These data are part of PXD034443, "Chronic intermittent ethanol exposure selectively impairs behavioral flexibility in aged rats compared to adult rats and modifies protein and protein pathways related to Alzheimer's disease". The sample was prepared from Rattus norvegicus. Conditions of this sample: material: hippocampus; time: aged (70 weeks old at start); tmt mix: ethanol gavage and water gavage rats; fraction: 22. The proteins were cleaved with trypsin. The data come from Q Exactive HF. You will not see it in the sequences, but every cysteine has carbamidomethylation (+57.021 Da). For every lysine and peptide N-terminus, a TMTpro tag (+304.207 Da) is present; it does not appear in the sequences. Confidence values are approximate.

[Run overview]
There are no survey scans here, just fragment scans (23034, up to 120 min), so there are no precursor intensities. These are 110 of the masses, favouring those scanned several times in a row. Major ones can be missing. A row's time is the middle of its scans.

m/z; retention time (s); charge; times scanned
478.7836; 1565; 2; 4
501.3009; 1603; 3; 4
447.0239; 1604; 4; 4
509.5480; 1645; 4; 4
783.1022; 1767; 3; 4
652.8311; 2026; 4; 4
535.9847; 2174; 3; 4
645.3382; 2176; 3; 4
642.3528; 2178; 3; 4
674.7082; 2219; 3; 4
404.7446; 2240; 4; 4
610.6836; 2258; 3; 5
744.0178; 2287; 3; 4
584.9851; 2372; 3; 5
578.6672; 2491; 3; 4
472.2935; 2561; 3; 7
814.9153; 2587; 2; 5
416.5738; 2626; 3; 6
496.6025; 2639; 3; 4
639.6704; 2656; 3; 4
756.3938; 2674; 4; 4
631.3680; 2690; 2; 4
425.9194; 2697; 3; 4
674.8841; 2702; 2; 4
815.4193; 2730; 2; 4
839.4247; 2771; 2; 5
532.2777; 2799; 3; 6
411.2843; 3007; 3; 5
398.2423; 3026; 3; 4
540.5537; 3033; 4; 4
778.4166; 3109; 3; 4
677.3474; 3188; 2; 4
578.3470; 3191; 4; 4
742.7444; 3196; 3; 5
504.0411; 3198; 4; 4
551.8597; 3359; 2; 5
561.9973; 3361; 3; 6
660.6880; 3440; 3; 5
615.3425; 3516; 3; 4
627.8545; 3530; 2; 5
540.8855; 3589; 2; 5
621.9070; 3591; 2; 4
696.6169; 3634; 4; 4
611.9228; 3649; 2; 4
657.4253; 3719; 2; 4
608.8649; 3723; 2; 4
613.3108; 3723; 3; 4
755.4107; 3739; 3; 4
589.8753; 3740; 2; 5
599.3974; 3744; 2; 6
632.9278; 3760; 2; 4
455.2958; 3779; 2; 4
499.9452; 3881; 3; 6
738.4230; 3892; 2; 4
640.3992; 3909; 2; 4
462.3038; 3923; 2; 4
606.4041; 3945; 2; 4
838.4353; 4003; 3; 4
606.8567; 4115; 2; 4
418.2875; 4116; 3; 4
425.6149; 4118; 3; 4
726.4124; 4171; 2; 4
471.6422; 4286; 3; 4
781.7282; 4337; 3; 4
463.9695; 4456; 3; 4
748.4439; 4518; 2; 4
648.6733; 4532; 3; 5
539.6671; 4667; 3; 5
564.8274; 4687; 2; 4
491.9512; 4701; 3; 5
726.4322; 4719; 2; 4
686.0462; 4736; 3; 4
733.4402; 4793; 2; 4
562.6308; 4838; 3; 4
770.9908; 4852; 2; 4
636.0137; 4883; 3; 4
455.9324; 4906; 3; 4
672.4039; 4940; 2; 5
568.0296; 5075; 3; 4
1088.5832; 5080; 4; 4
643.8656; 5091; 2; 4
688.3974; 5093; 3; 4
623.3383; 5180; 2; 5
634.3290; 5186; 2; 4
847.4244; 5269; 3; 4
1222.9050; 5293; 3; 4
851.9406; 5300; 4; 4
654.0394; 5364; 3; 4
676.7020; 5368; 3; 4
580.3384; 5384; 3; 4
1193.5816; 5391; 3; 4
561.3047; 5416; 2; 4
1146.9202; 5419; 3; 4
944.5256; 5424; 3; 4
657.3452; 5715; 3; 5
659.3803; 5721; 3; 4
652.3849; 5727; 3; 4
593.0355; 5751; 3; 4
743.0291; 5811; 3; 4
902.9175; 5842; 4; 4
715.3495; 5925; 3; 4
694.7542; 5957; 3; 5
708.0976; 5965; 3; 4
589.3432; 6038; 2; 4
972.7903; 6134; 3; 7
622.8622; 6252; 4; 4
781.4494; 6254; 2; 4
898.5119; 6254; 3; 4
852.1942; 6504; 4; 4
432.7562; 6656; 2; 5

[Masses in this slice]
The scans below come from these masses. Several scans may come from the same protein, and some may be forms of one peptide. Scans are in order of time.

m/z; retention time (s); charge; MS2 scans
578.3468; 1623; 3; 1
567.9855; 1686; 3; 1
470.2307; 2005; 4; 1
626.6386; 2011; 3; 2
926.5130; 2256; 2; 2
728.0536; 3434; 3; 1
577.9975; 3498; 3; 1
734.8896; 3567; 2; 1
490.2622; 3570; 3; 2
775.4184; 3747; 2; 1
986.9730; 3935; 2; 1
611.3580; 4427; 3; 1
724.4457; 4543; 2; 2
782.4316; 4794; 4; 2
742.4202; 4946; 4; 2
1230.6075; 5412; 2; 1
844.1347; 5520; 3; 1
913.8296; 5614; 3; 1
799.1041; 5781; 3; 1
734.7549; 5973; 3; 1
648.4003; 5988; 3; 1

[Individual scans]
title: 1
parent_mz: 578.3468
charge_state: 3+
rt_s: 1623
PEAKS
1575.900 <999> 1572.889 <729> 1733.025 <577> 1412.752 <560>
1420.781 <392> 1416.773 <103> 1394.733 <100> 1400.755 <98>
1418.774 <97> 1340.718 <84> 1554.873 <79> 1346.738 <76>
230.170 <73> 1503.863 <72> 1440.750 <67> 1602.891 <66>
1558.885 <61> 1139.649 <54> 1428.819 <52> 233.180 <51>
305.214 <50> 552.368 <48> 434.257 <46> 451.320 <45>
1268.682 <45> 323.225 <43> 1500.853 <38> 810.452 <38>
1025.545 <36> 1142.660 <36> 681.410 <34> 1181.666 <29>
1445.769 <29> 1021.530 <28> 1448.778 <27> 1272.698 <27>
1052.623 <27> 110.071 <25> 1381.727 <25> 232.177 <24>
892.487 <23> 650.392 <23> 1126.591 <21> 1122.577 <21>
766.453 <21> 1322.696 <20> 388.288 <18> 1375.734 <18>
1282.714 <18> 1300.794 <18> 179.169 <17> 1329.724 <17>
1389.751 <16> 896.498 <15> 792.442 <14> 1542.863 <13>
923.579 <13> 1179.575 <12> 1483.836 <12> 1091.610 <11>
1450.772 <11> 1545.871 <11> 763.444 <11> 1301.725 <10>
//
Marked peaks: whole tag = 305.214, b1 = 434.257, y1 = 451.320, y2 = 552.368, y6^2 = 650.392, y3 = 681.410, y4-H2O = 792.442, y4 = 810.452, b3 = 923.579, b4 = 1052.623, b5 = 1181.666, b6 = 1282.714, p = 1733.025
Leading candidate: EGKEETK (good, 90%)

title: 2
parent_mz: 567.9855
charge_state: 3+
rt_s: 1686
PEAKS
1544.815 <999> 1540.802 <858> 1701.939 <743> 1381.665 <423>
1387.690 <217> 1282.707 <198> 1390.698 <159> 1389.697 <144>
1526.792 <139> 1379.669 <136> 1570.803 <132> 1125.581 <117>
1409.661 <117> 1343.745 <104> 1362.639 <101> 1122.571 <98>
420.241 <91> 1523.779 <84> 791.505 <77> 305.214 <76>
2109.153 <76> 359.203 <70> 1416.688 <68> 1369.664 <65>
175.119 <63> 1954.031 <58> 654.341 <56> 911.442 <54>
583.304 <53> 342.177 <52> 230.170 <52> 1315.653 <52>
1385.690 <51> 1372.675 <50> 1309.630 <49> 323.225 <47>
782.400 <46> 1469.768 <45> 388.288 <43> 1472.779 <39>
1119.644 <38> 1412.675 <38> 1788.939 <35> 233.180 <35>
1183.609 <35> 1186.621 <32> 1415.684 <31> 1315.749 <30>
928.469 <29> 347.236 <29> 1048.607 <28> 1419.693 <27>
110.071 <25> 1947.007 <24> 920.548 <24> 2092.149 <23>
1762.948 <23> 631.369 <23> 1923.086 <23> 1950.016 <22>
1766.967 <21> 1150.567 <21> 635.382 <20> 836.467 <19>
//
Marked peaks: y1 = 175.119, whole tag = 305.214, y3-NH3 = 342.177, y3 = 359.203, b1 = 420.241, b2 = 583.304, b3 = 654.341, b4 = 782.400, y4 = 791.505, b5 = 911.442, y5 = 920.548, y6 = 1048.607, y7 = 1119.644, y8 = 1282.707, a6 = 1315.749, b6 = 1343.745, p = 1701.939
Leading candidate: DYAQEKPSR (good, 90%)

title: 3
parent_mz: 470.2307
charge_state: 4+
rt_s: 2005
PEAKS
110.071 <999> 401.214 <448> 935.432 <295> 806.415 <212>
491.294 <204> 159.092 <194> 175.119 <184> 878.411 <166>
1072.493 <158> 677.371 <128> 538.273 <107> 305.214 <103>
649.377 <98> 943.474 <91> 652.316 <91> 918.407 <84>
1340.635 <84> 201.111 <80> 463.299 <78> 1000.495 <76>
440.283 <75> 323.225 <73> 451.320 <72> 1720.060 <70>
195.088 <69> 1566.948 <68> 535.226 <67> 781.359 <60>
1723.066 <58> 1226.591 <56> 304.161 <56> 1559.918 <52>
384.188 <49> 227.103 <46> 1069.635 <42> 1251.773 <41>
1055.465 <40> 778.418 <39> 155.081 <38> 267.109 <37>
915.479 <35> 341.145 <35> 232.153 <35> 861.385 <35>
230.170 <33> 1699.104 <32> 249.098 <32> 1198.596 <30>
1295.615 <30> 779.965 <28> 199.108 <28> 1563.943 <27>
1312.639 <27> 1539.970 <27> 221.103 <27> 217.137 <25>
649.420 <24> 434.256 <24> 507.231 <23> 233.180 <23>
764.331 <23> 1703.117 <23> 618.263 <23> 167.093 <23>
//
Marked peaks: imm(H) = 110.071, internal GP = 155.081, imm(W) = 159.092, internal HG-CO = 167.093, y1 = 175.119, internal HG = 195.088, internal PE-CO = 199.108, y3^2 = 201.111, internal PE = 227.103, internal EH-H2O = 249.098, internal EH = 267.109, y2 = 304.161, whole tag = 305.214, internal PEN = 341.145, y3-NH3 = 384.188, y3 = 401.214, a1 = 463.299, b1 = 491.294, y4 = 538.273, a2 = 649.377, y5 = 652.316, b2 = 677.371, y6-NH3 = 764.331, a3 = 778.418, y6 = 781.359, b3 = 806.415, y7-NH3 = 861.385, y7 = 878.411, a4 = 915.479, y8-NH3 = 918.407, y8 = 935.432, b4 = 943.474, b5 = 1000.495, y9-NH3 = 1055.465, y9 = 1072.493, a7 = 1198.596, b7 = 1226.591, a8 = 1312.639, b8 = 1340.635
Leading candidate: WWEHGPENHPER (firm, 99%)

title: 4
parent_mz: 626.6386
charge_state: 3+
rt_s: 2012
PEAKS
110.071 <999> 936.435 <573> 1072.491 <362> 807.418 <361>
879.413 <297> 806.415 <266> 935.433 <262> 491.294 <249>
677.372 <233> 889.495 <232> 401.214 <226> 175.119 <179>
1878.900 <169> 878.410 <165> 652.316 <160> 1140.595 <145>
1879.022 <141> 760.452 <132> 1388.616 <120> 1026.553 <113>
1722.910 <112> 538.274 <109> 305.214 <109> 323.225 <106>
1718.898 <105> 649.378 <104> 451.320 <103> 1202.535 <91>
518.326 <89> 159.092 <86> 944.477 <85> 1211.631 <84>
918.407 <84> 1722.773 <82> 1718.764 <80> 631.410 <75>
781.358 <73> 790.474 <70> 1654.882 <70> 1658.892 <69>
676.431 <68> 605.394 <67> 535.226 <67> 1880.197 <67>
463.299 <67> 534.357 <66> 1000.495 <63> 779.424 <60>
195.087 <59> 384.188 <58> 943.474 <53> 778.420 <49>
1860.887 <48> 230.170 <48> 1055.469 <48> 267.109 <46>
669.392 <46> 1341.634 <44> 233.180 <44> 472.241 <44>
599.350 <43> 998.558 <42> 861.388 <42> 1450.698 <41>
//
The same neutral mass as scan 3, in a different charge state and at about the same time. Recurring here: scan 3's y1, y3, y4, y5, y6, y7, y8 and y9.
Marked peaks: imm(H) = 110.071, imm(W) = 159.092, y1 = 175.119, internal HG = 195.087, internal EH = 267.109, whole tag = 305.214, y3-NH3 = 384.188, y3 = 401.214, a1 = 463.299, b4^2 = 472.241, b1 = 491.294, y4 = 538.274, a2 = 649.378, y5 = 652.316, b2 = 677.372, a3 = 778.420, y6 = 781.358, b3 = 806.415, y7-NH3 = 861.388, y7 = 878.410, y8-NH3 = 918.407, y8 = 935.433, b4 = 943.474, b5 = 1000.495, y9-NH3 = 1055.469, y9 = 1072.491
Leading candidate: WWEHGPENHPER (firm, 99%)

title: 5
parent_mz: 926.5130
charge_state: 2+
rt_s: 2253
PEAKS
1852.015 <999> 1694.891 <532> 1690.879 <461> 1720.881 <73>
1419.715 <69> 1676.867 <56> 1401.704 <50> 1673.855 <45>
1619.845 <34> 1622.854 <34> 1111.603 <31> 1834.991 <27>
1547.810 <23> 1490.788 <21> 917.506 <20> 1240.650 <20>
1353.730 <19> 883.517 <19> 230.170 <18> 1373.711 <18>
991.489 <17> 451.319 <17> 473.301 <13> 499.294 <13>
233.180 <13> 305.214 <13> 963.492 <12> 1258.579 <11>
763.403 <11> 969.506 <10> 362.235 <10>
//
Marked peaks: whole tag = 305.214, b1 = 362.235, y1 = 451.319, b2 = 499.294, y5 = 883.517, p-H2O^2 = 917.506, b6 = 969.506, y7 = 1111.603, y8 = 1240.650, y9 = 1353.730, a10 = 1373.711, b10 = 1401.704, y10 = 1490.788, p = 1852.015
Leading candidate: GHLENNPALEK plus a sodium ion in place of a proton (+21.982 Da), site not determined (tentative, 40%)

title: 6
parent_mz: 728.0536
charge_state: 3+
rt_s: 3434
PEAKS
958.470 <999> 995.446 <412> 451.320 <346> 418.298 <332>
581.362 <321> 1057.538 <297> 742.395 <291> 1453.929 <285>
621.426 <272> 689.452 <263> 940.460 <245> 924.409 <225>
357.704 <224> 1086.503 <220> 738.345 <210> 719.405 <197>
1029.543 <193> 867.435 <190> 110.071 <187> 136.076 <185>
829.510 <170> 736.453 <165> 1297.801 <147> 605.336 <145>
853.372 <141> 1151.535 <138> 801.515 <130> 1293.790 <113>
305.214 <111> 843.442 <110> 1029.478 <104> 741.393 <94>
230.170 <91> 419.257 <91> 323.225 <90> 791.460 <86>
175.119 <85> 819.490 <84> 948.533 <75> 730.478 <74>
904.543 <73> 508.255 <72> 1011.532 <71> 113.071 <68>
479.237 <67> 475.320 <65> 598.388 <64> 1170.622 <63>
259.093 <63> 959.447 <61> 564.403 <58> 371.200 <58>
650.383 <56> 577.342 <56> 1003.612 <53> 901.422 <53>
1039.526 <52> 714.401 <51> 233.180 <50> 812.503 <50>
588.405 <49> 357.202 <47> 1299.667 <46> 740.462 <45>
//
Marked peaks: imm(H) = 110.071, whole tag = 305.214, b1 = 419.257, y1 = 451.320, y2 = 564.403, a2 = 577.342, b2 = 605.336, y3 = 621.426, a3 = 714.401, y4 = 736.453, b3 = 742.395, y5-CH4SO = 819.490, b4 = 843.442, b5-H2O = 940.460, y6-CH4SO = 948.533, b5 = 958.470, a6 = 1029.543, b6-H2O = 1039.526, b6 = 1057.538, b7 = 1170.622, b8 = 1299.667
Leading candidate: NWHTDVIEM(ox)N(deam)GIK (firm, 99%)

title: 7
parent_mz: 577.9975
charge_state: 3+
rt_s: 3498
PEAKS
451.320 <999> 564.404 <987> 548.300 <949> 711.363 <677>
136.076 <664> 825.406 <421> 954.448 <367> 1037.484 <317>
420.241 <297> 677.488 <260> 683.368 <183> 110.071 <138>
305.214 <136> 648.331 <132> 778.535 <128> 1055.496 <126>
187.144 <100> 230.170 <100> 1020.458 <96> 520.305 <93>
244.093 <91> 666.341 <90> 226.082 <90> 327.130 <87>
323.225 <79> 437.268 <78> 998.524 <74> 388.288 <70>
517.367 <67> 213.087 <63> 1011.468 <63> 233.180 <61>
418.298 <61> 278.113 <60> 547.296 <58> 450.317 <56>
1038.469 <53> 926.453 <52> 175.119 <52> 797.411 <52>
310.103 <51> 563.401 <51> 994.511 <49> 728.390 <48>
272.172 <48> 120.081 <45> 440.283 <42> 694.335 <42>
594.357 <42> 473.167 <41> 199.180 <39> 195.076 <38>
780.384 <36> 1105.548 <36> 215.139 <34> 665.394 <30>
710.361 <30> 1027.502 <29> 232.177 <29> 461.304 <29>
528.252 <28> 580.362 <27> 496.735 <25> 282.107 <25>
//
Marked peaks: imm(Y) = 136.076, internal TL-CO = 187.144, internal TL = 215.139, internal NE-H2O = 226.082, internal NE = 244.093, internal YN = 278.113, whole tag = 305.214, b1 = 420.241, y1 = 451.320, a2 = 520.305, b2 = 548.300, y2 = 564.404, y3 = 677.488, a3 = 683.368, b3-NH3 = 694.335, b3 = 711.363, y4 = 778.535, a4 = 797.411, b4 = 825.406, a5 = 926.453, b5 = 954.448, a6 = 1027.502, b6-H2O = 1037.484, b6-NH3 = 1038.469, b6 = 1055.496
Leading candidate: DQYNETLLK (firm, 99%)

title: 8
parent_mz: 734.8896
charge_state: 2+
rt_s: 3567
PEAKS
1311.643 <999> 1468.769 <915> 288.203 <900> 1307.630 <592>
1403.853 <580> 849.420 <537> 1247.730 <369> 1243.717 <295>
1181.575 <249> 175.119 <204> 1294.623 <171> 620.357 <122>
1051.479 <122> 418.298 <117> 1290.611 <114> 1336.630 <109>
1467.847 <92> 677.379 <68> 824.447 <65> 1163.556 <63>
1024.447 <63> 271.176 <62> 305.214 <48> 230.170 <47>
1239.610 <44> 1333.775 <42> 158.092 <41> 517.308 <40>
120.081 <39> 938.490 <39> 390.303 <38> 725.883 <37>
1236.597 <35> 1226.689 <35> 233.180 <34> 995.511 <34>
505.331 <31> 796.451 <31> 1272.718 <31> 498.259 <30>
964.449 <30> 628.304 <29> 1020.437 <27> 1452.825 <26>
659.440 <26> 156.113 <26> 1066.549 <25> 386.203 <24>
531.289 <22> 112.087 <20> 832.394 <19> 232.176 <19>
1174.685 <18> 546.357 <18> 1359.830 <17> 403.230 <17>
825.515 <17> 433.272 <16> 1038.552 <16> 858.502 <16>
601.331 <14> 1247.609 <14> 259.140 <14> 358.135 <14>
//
Marked peaks: imm(R-NH3) = 112.087, imm(F) = 120.081, y1-NH3 = 158.092, y1 = 175.119, y2-NH3 = 271.176, y2 = 288.203, whole tag = 305.214, internal NGAD = 358.135, y3-NH3 = 386.203, a1 = 390.303, y3 = 403.230, b1 = 418.298, b2 = 505.331, y5 = 531.289, b3 = 620.357, y6-NH3 = 628.304, b4 = 677.379, p-H2O^2 = 725.883, a5 = 796.451, b5 = 824.447, y8-NH3 = 832.394, y8 = 849.420, b6 = 938.490, y9 = 964.449, b7 = 995.511, a8 = 1038.552, y10 = 1051.479, b8 = 1066.549, b9-H2O = 1163.556, b9 = 1181.575, p = 1468.769
Leading candidate: LSDGFNGADLR (firm, 99%)

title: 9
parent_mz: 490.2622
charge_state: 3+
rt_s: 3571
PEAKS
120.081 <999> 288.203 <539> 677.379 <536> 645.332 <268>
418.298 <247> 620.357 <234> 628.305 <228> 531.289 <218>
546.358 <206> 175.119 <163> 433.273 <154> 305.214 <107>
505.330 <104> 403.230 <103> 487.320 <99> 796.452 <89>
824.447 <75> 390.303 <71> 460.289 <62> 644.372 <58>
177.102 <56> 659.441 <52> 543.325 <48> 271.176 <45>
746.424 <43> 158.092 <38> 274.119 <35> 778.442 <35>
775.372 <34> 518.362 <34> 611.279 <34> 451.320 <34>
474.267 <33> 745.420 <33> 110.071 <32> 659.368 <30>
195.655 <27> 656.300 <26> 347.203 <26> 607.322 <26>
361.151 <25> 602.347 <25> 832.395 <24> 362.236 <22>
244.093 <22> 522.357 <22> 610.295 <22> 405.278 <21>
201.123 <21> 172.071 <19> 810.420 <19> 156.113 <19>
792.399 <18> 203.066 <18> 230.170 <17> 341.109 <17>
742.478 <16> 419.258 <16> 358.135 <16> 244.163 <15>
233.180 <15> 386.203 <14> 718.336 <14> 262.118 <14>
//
Same neutral mass as scan 8, at another charge and at about the same time. Recurring here: that scan's b2, b3, b4, b5, y1, y2, y3 and y5.
Marked peaks: imm(F) = 120.081, y1-NH3 = 158.092, internal NG = 172.071, y1 = 175.119, internal SD = 203.066, internal GAD = 244.093, internal FN = 262.118, y2-NH3 = 271.176, y2 = 288.203, whole tag = 305.214, internal NGAD = 358.135, y3-NH3 = 386.203, a1 = 390.303, y3 = 403.230, b1 = 418.298, y4 = 474.267, b2-H2O = 487.320, b2 = 505.330, y5 = 531.289, b3-H2O = 602.347, b3 = 620.357, y6-NH3 = 628.305, y6 = 645.332, b4-H2O = 659.368, b4 = 677.379, y7-NH3 = 775.372, y7 = 792.399, a5 = 796.452, b5 = 824.447, y8-NH3 = 832.395
Leading candidate: LSDGFNGADLR (firm, 99%)
Probably co-isolated: GAILTTM(ox)LATR, charge 3, m/z 489.96; its peaks: y3 = 347.203, b2 = 433.273, y4 = 460.289, b3 = 546.358, y5 = 607.322, b4 = 659.441

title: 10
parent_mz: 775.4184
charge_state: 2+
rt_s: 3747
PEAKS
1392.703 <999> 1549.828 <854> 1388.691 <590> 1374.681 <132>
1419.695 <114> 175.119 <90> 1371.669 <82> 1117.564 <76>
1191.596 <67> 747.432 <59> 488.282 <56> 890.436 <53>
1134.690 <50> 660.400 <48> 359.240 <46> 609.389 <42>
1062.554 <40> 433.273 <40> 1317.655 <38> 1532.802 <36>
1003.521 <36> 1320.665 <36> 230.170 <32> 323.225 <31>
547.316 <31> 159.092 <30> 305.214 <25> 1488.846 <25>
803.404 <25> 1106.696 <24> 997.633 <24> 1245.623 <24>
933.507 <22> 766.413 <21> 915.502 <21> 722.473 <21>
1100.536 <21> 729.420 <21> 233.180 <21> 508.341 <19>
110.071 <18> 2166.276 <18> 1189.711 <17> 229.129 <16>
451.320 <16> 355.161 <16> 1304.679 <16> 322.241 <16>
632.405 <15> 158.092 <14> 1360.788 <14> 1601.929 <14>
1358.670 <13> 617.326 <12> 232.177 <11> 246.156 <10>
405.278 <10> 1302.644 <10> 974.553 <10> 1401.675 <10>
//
Marked peaks: y1-NH3 = 158.092, imm(W) = 159.092, y1 = 175.119, y2-NH3 = 229.129, y2 = 246.156, whole tag = 305.214, y3 = 359.240, a1 = 405.278, b1 = 433.273, y4 = 488.282, b2 = 547.316, y5 = 617.326, a3 = 632.405, b3 = 660.400, b4-H2O = 729.420, b4 = 747.432, p-H2O^2 = 766.413, y6 = 803.404, y7 = 890.436, b5-H2O = 915.502, b5 = 933.507, y8 = 1003.521, b6 = 1062.554, y9-NH3 = 1100.536, y9 = 1117.564, b7 = 1191.596, b8 = 1304.679, p = 1549.828
Leading candidate: QNLSWEEIAR (firm, 99%)

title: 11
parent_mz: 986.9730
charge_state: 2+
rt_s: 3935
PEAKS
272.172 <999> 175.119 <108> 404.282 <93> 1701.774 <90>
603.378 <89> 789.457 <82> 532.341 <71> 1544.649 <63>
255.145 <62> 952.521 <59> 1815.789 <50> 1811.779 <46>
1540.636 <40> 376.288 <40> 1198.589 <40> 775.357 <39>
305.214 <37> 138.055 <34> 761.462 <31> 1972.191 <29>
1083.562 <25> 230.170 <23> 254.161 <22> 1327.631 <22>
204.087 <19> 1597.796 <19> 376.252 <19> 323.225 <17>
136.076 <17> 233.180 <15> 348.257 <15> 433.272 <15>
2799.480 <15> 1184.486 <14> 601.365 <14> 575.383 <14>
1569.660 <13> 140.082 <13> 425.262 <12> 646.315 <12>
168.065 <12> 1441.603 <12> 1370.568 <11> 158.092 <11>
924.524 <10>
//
Marked peaks: imm(Y) = 136.076, y1-NH3 = 158.092, y1 = 175.119, y2-H2O = 254.161, y2-NH3 = 255.145, y2 = 272.172, whole tag = 305.214, a1 = 376.288, b1 = 404.282, b2 = 532.341, a3 = 575.383, b3 = 603.378, y6 = 646.315, a4 = 761.462, y7 = 775.357, b4 = 789.457, a5 = 924.524, b5 = 952.521, b6 = 1083.562, y10 = 1184.486, b7 = 1198.589, b8 = 1327.631, y11 = 1370.568, y12 = 1441.603, y13 = 1569.660, b12 = 1701.774
Leading candidate: VQAWYMDESTADPR (firm, 99%)

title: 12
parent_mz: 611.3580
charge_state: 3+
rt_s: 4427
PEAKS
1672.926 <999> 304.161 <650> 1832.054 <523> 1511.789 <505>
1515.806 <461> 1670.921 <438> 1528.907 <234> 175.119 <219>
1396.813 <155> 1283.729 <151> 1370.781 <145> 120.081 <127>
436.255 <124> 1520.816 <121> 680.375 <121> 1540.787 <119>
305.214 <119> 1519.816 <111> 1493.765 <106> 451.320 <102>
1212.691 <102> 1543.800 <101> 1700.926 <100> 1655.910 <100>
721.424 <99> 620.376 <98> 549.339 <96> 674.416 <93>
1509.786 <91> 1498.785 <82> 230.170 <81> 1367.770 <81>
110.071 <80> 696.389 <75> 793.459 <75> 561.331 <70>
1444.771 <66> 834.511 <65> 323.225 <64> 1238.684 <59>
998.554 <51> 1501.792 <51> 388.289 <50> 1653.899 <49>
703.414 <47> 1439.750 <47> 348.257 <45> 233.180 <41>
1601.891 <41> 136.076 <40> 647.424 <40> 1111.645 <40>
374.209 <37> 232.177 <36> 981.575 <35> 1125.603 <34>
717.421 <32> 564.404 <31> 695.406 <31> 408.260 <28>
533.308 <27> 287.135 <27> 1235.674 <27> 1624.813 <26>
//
Marked peaks: imm(F) = 120.081, y1 = 175.119, y2-NH3 = 287.135, y2 = 304.161, whole tag = 305.214, a1 = 408.260, b1 = 436.255, b2 = 549.339, b3 = 620.376, internal FKD = 695.406, b4-H2O = 703.414, b4 = 721.424, b5 = 834.511, b6 = 981.575, y5 = 998.554, y6 = 1111.645, y7 = 1212.691, y8 = 1283.729, y9 = 1396.813, b8 = 1528.907, p = 1832.054
Leading candidate: MLATLFKDER (firm, 99%)

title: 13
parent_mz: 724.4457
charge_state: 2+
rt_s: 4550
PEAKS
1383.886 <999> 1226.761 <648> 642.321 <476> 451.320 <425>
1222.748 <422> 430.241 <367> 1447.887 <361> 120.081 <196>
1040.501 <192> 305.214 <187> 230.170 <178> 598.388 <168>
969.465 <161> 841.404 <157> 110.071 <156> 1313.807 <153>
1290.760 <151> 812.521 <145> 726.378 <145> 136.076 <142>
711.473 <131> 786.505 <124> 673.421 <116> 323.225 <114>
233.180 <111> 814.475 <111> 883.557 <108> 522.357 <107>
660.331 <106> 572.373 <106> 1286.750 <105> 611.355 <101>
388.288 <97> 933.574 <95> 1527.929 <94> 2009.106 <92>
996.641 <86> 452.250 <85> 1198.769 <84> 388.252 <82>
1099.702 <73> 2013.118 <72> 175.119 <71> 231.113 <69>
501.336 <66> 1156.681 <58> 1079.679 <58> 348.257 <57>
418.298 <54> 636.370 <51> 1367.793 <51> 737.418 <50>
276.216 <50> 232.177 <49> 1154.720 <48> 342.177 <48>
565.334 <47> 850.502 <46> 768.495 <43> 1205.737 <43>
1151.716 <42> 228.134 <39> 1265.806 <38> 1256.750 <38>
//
Marked peaks: imm(F) = 120.081, whole tag = 305.214, y1 = 451.320, b1 = 452.250, b2-CH4SO = 501.336, b2 = 565.334, b3-CH4SO = 572.373, y2 = 598.388, b3 = 636.370, b4-CH4SO = 673.421, y3 = 711.473, b4 = 737.418, b5-CH4SO = 786.505, y4 = 812.521, b5 = 850.502, y5 = 883.557, b6-CH4SO = 933.574, y6 = 996.641, p = 1447.887
Leading candidate: M(ox)LATLFK (firm, 99%)

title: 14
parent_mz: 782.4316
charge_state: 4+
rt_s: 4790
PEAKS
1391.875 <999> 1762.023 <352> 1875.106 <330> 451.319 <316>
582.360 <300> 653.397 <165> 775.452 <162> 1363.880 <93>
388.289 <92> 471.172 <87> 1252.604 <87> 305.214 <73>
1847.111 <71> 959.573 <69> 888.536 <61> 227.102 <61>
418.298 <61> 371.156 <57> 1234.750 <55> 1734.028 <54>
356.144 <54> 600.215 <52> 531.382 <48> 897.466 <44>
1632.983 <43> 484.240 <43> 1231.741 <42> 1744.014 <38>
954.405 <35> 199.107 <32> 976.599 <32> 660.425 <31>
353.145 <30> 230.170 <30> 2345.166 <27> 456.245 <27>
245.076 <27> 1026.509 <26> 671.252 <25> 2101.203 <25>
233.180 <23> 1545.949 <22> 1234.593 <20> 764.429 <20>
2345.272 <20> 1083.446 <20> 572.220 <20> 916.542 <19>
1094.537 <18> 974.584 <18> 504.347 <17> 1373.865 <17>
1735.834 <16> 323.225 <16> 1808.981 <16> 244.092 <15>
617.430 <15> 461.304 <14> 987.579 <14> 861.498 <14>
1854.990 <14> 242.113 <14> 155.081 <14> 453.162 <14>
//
Marked peaks: internal PG = 155.081, internal PE-CO = 199.107, internal PE = 227.102, internal PGS = 242.113, internal ED = 245.076, whole tag = 305.214, internal PEE = 356.144, internal PGSE = 371.156, b1 = 418.298, y1 = 451.319, internal PEED = 471.172, internal PGSEL = 484.240, internal AK = 504.347, b2 = 531.382, y2 = 582.360, internal PEEDE = 600.215, internal LAK = 617.430, y3 = 653.397, b3 = 660.425, internal PEEDEA = 671.252, y4-H2O = 764.429, b4 = 775.452, b5 = 888.536, y5 = 897.466, b6 = 959.573, y6 = 1026.509, y8-H2O = 1234.593, y8 = 1252.604, a7 = 1363.880, b7-H2O = 1373.865, b7 = 1391.875, b9 = 1545.949, b10 = 1632.983, a11 = 1734.028, y13 = 1735.834, b11-H2O = 1744.014, b11 = 1762.023, a12 = 1847.111, b12 = 1875.106, b14 = 2101.203, b16 = 2345.272
Leading candidate: LIEDLAKPGSELPEEDEAMK (firm, 99%)

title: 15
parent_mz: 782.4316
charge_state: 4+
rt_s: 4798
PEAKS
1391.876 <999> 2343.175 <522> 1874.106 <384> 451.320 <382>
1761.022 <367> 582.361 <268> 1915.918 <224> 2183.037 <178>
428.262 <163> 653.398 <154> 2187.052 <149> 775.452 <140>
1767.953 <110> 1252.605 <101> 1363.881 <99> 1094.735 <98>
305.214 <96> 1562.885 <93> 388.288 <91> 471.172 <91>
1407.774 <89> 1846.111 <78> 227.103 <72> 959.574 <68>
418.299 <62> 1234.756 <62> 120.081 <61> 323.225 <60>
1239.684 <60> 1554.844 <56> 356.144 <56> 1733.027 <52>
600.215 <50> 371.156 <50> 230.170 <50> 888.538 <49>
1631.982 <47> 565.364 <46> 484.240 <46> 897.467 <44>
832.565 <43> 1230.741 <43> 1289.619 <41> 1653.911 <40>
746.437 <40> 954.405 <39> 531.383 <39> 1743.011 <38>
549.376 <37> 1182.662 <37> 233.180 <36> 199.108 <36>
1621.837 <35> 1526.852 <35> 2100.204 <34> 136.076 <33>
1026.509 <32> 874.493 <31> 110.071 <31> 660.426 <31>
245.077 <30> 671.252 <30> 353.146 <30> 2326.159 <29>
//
Same precursor as scan 14 and at about the same time. Recurring here: scan 14's b6, b7, y1, y2, y3, y5, y6 and y8.
Marked peaks: whole tag = 305.214, internal PEE = 356.144, internal PGSE = 371.156, b1 = 418.299, y1 = 451.320, internal PEED = 471.172, internal PGSEL = 484.240, b2 = 531.383, y2 = 582.361, internal PEEDE = 600.215, y3 = 653.398, b3 = 660.426, internal PEEDEA = 671.252, b4 = 775.452, b5 = 888.538, y5 = 897.467, b6 = 959.574, y6 = 1026.509, y8 = 1252.605, a7 = 1363.881, b7 = 1391.876
Leading candidate: LIEDLAKPGSELPEEDEAMK (firm, 99%)

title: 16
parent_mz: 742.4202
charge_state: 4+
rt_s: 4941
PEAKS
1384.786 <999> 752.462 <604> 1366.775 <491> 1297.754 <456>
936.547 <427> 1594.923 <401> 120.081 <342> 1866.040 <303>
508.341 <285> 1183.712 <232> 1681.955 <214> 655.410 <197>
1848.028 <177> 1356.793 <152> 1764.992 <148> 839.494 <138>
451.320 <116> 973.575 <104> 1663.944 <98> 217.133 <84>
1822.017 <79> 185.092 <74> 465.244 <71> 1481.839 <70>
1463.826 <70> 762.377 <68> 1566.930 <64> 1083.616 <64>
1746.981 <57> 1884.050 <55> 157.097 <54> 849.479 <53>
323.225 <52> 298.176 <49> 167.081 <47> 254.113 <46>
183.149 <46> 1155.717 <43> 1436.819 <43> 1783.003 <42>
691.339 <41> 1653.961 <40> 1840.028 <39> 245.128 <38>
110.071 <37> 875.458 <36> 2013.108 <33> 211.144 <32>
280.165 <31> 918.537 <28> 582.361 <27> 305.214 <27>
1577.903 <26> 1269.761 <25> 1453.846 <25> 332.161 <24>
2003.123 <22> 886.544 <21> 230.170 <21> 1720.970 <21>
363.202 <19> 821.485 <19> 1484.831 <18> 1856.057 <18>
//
Marked peaks: imm(F) = 120.081, internal SP-CO = 157.097, internal SP-H2O = 167.081, internal PL-CO = 183.149, internal SP = 185.092, internal PL = 211.144, internal FP-CO = 217.133, internal FP = 245.128, internal SPL-H2O = 280.165, internal SPL = 298.176, whole tag = 305.214, internal FPS = 332.161, y1 = 451.320, y2 = 508.341, y3 = 655.410, y4 = 752.462, y5-H2O = 821.485, y5 = 839.494, b6 = 886.544, y6-H2O = 918.537, y6 = 936.547, b7 = 973.575, y7 = 1083.616, a9 = 1155.717, b9 = 1183.712, a10 = 1269.761, b10 = 1297.754, a11 = 1356.793, b11-H2O = 1366.775, b11 = 1384.786, a12 = 1453.846, b12-H2O = 1463.826, b12 = 1481.839, a13 = 1566.930, b13-NH3 = 1577.903, b13 = 1594.923, a14 = 1653.961, b14-H2O = 1663.944, b14 = 1681.955, b15-H2O = 1764.992, b15 = 1783.003, a16 = 1856.057, b16-H2O = 1866.040, b16 = 1884.050, b17-H2O = 2013.108
Leading candidate: TRPGAVSPLNSPLSTTFPSPFGK (firm, 99%)

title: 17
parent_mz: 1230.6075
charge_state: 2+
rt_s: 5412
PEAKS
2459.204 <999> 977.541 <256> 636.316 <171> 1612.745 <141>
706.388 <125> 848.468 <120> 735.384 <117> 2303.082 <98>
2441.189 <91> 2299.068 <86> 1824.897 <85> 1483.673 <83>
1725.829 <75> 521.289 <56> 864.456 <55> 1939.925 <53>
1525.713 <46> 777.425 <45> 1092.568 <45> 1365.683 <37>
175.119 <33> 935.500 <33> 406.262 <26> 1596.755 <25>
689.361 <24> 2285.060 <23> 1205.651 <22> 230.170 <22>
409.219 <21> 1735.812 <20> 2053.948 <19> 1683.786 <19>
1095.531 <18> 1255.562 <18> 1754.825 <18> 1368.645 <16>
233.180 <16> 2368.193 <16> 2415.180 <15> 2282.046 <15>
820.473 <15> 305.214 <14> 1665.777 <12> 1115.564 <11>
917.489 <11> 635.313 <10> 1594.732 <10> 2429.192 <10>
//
Marked peaks: y1 = 175.119, whole tag = 305.214, b1 = 406.262, y3 = 409.219, b2 = 521.289, b3 = 636.316, y6-NH3 = 689.361, y6 = 706.388, b4 = 735.384, y7 = 777.425, a5 = 820.473, b5 = 848.468, y8 = 864.456, b6-H2O = 917.489, b6 = 935.500, y9 = 977.541, y10 = 1092.568, b7 = 1095.531, y11 = 1205.651, b8 = 1255.562, y12 = 1365.683, b9 = 1368.645, b10 = 1483.673, y13 = 1525.713, y14-H2O = 1594.732, b11 = 1596.755, y14 = 1612.745, b12-H2O = 1665.777, b12 = 1683.786, y15 = 1725.829, b13 = 1754.825, y16 = 1824.897, y17 = 1939.925
Leading candidate: TDDVISCCLDLSAPSISFR (firm, 99%)

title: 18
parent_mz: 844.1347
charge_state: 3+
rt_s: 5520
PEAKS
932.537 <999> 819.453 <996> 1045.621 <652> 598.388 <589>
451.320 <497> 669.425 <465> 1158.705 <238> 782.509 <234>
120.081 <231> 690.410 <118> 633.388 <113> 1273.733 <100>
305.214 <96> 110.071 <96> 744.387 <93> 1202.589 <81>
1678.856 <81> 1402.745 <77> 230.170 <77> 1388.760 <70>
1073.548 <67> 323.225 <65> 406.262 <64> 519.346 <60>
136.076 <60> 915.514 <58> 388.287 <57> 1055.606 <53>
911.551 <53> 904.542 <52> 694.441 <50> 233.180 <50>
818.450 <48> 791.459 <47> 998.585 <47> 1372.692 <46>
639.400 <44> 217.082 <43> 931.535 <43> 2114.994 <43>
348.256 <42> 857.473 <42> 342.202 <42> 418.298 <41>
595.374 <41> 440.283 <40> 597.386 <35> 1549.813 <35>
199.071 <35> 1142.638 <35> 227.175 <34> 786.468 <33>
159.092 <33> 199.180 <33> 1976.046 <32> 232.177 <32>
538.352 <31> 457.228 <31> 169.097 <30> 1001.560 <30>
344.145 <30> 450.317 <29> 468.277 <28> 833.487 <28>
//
Marked peaks: imm(F) = 120.081, internal SE-H2O = 199.071, internal IL-CO = 199.180, internal SE = 217.082, internal IL = 227.175, whole tag = 305.214, internal LLD = 342.202, internal LDD = 344.145, b1 = 406.262, y1 = 451.320, internal LLDD = 457.228, b2 = 519.346, y2 = 598.388, b3 = 633.388, y3 = 669.425, b4 = 690.410, y4 = 782.509, a5 = 791.459, b5 = 819.453, a6 = 904.542, y5 = 911.551, b6-NH3 = 915.514, b6 = 932.537, y6 = 998.585, b7 = 1045.621, y7 = 1055.606, y8 = 1142.638, b8 = 1158.705, b9 = 1273.733, y10 = 1372.692, b10 = 1388.760
Leading candidate: TLNGEILLDDSGSELAFK (firm, 99%)

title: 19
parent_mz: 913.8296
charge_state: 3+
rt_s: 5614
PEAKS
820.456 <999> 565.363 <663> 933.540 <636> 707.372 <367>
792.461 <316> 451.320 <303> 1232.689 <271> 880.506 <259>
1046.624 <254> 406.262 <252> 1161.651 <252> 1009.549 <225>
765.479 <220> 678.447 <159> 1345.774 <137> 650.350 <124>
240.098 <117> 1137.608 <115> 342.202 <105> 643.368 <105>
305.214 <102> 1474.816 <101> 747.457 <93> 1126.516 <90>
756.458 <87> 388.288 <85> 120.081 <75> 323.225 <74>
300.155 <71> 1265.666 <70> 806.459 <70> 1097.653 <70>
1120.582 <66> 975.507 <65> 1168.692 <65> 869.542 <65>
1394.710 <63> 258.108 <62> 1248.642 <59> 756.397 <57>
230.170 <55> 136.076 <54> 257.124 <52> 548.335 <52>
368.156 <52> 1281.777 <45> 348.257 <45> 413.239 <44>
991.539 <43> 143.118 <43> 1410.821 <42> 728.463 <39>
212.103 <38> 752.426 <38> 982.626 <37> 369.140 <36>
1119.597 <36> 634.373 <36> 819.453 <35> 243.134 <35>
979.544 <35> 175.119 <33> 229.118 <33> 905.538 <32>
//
Marked peaks: internal LD = 229.118, internal EQ-H2O = 240.098, internal LE = 243.134, internal QQ = 257.124, internal EQ = 258.108, internal LDA = 300.155, whole tag = 305.214, internal ILD = 342.202, b1 = 406.262, internal ILDA = 413.239, y1 = 451.320, y2-NH3 = 548.335, y2 = 565.363, b3 = 650.350, y3 = 678.447, b4 = 707.372, b5-CH4SO = 756.458, y4 = 765.479, a5 = 792.461, b5 = 820.456, b6-CH4SO = 869.542, y5 = 880.506, b6 = 933.540, b7-CH4SO = 982.626, y6-H2O = 991.539, y6 = 1009.549, b7 = 1046.624, b8-CH4SO = 1097.653, y7-H2O = 1119.597, y7-NH3 = 1120.582, y7 = 1137.608, b8 = 1161.651, b9-CH4SO = 1168.692, b9 = 1232.689, y8-NH3 = 1248.642, y8 = 1265.666, b10-CH4SO = 1281.777, b10 = 1345.774, y9 = 1394.710, b11-CH4SO = 1410.821, b11 = 1474.816
Leading candidate: TPM(ox)GIILDALEQQEDSINK (firm, 99%)

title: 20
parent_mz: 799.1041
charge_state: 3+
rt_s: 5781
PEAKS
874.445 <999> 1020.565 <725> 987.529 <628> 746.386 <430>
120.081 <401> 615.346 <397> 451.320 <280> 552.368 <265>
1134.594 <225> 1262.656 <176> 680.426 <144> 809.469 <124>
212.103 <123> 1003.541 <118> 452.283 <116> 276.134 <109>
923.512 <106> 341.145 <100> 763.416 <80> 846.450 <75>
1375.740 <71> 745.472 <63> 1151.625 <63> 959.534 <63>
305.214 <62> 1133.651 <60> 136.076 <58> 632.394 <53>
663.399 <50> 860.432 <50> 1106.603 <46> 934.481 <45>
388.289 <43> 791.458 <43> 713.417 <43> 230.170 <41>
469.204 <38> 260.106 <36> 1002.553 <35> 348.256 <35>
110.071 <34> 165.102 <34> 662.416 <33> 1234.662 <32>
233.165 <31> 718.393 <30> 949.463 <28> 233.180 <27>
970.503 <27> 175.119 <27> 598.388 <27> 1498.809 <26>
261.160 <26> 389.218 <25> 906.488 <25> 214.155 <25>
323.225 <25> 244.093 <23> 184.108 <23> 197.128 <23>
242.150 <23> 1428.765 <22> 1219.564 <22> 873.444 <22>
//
Marked peaks: imm(F) = 120.081, imm(Y) = 136.076, internal PN-CO = 184.108, internal PN = 212.103, internal QL-CO = 214.155, internal LF-CO = 233.165, internal QL = 242.150, internal NE = 244.093, internal MQ = 260.106, internal LF = 261.160, internal FQ = 276.134, whole tag = 305.214, internal PNE = 341.145, internal QLF = 389.218, y1 = 451.320, b1 = 452.283, internal PNEQ = 469.204, y2 = 552.368, b2 = 615.346, y3-H2O = 662.416, y3-NH3 = 663.399, y3 = 680.426, a3 = 718.393, b3 = 746.386, y4-H2O = 791.458, y4 = 809.469, a4 = 846.450, b4 = 874.445, y5-NH3 = 906.488, y5 = 923.512, a5 = 959.534, b5-NH3 = 970.503, b5 = 987.529, y6-H2O = 1002.553, y6-NH3 = 1003.541, y6 = 1020.565, a6 = 1106.603, y7 = 1133.651, b6 = 1134.594, a7 = 1234.662, b7 = 1262.656, b8 = 1375.740
Leading candidate: FYMQLFQLPNEQTK (firm, 99%)

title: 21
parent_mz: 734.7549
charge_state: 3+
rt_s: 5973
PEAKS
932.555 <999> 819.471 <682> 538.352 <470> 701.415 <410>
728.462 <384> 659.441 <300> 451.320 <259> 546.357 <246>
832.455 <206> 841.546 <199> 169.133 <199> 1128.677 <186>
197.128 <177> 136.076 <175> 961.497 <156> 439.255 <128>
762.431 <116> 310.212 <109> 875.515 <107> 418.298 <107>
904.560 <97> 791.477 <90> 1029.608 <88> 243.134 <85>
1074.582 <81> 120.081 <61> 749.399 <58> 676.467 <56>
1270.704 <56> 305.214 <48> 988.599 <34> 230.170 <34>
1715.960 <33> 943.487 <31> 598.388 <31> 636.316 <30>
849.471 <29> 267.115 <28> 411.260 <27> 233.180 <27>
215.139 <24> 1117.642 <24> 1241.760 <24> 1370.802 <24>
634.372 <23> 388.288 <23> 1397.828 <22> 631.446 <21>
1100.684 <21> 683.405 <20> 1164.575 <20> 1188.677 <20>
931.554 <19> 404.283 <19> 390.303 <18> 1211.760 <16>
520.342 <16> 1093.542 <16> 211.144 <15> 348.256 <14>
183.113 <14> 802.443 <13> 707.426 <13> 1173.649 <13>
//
Marked peaks: imm(Y) = 136.076, internal PV-CO = 169.133, internal PV = 197.128, internal LP = 211.144, internal LE-CO = 215.139, internal LE = 243.134, whole tag = 305.214, internal LPV = 310.212, a1 = 390.303, b1 = 418.298, internal PVLE = 439.255, y1 = 451.320, y2-H2O = 520.342, y2 = 538.352, b2 = 546.357, a3 = 631.446, b3 = 659.441, y3-H2O = 683.405, y3 = 701.415, a4 = 791.477, b4-NH3 = 802.443, b4 = 819.471, y4 = 832.455, a5 = 904.560, b5 = 932.555, y5-H2O = 943.487, y5 = 961.497, b6 = 1029.608, y6 = 1074.582, a7 = 1100.684, b7 = 1128.677, y7 = 1173.649, b8 = 1241.760, y8 = 1270.704, b9 = 1370.802
Leading candidate: LQLCLPVLEMYSK (firm, 99%)

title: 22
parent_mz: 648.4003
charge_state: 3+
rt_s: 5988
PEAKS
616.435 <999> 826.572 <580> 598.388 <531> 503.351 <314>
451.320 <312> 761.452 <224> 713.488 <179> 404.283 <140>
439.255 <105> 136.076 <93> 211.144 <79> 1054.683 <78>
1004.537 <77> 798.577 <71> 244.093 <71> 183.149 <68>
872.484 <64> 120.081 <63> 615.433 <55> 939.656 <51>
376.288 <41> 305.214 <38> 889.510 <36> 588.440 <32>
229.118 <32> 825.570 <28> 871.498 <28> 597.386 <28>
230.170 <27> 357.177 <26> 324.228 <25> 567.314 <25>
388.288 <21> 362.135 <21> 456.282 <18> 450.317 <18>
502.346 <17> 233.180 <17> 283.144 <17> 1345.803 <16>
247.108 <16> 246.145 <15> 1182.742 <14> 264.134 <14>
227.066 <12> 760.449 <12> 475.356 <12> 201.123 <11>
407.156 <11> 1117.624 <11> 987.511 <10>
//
Marked peaks: imm(F) = 120.081, imm(Y) = 136.076, internal LP-CO = 183.149, internal ID-CO = 201.123, internal LP = 211.144, internal ID = 229.118, internal DQ = 244.093, whole tag = 305.214, internal LPL = 324.228, internal IDQ = 357.177, a1 = 376.288, b1 = 404.283, internal DQY = 407.156, internal PLID = 439.255, y1 = 451.320, a2 = 475.356, b2 = 503.351, internal PLIDQ = 567.314, a3 = 588.440, y2 = 598.388, b3 = 616.435, b4 = 713.488, y3 = 761.452, a5 = 798.577, b5 = 826.572, y4-H2O = 871.498, y4-NH3 = 872.484, y4 = 889.510, b6 = 939.656, y5-NH3 = 987.511, y5 = 1004.537, b7 = 1054.683, y6 = 1117.624, b8 = 1182.742, b9 = 1345.803
Leading candidate: VVLPLIDQYFK (firm, 99%)

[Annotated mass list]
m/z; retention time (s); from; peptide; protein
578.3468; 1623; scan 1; EGKEETK; Ryr2
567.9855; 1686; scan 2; DYAQEKPSR; Ryr2
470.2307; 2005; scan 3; WWEHGPENHPER; Ryr2
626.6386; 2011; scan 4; WWEHGPENHPER; Ryr2
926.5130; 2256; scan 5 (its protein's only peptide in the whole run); GHLENNPALEK with a sodium ion in place of a proton (+21.982 Da); the site is not settled (only a guess); Rplp0, if the peptide is right (rests on one peptide)
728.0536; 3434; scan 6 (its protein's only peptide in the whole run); NWHTDVIEM(ox)N(deam)GIK; Abr (rests on one peptide)
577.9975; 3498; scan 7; DQYNETLLK; Exoc6
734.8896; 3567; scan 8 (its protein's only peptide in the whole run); LSDGFNGADLR; Psmc6 (rests on one peptide)
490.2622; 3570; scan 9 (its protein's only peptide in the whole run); LSDGFNGADLR; Psmc6 (rests on one peptide)
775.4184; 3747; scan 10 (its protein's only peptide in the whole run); QNLSWEEIAR; Coq5 (rests on one peptide)
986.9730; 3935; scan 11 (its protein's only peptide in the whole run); VQAWYMDESTADPR; Adi1 (rests on one peptide)
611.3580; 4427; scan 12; MLATLFKDER; Cops4
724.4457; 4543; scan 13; M(ox)LATLFK; Cops4
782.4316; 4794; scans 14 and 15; LIEDLAKPGSELPEEDEAMK; Ryr2
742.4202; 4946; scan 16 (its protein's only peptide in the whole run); TRPGAVSPLNSPLSTTFPSPFGK; Trio (rests on one peptide)
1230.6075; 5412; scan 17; TDDVISCCLDLSAPSISFR; Ryr2
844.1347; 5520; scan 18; TLNGEILLDDSGSELAFK; Ryr2
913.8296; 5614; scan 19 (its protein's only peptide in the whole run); TPM(ox)GIILDALEQQEDSINK; Arl6ip5 (rests on one peptide)
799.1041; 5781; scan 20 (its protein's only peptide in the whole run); FYMQLFQLPNEQTK; Pikfyve (rests on one peptide)
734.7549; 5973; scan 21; LQLCLPVLEMYSK; Exoc6
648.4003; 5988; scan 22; VVLPLIDQYFK; Ryr2

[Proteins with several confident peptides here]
- Scans 1, 2, 3, 4, 14, 15, 17, 18 and 22: 7 peptides of Ryanodine receptor 2 (Ryr2, B0LPN4). These scans cover residues 744-762, 1169-1186, 1368-1376, 2958-2968, 3241-3252, 3620-3639 and 4417-4423 of its 4955 residues.
- Scans 7 and 21: 2 peptides of Exocyst complex component 6 (Exoc6, O54923). These scans cover residues 132-144 and 422-430 of its 804 residues.
- Scans 12 and 13: 2 peptides of COP9 signalosome complex subunit 4 (Cops4, Q68FS2). These scans cover residues 245-254 of its 406 residues.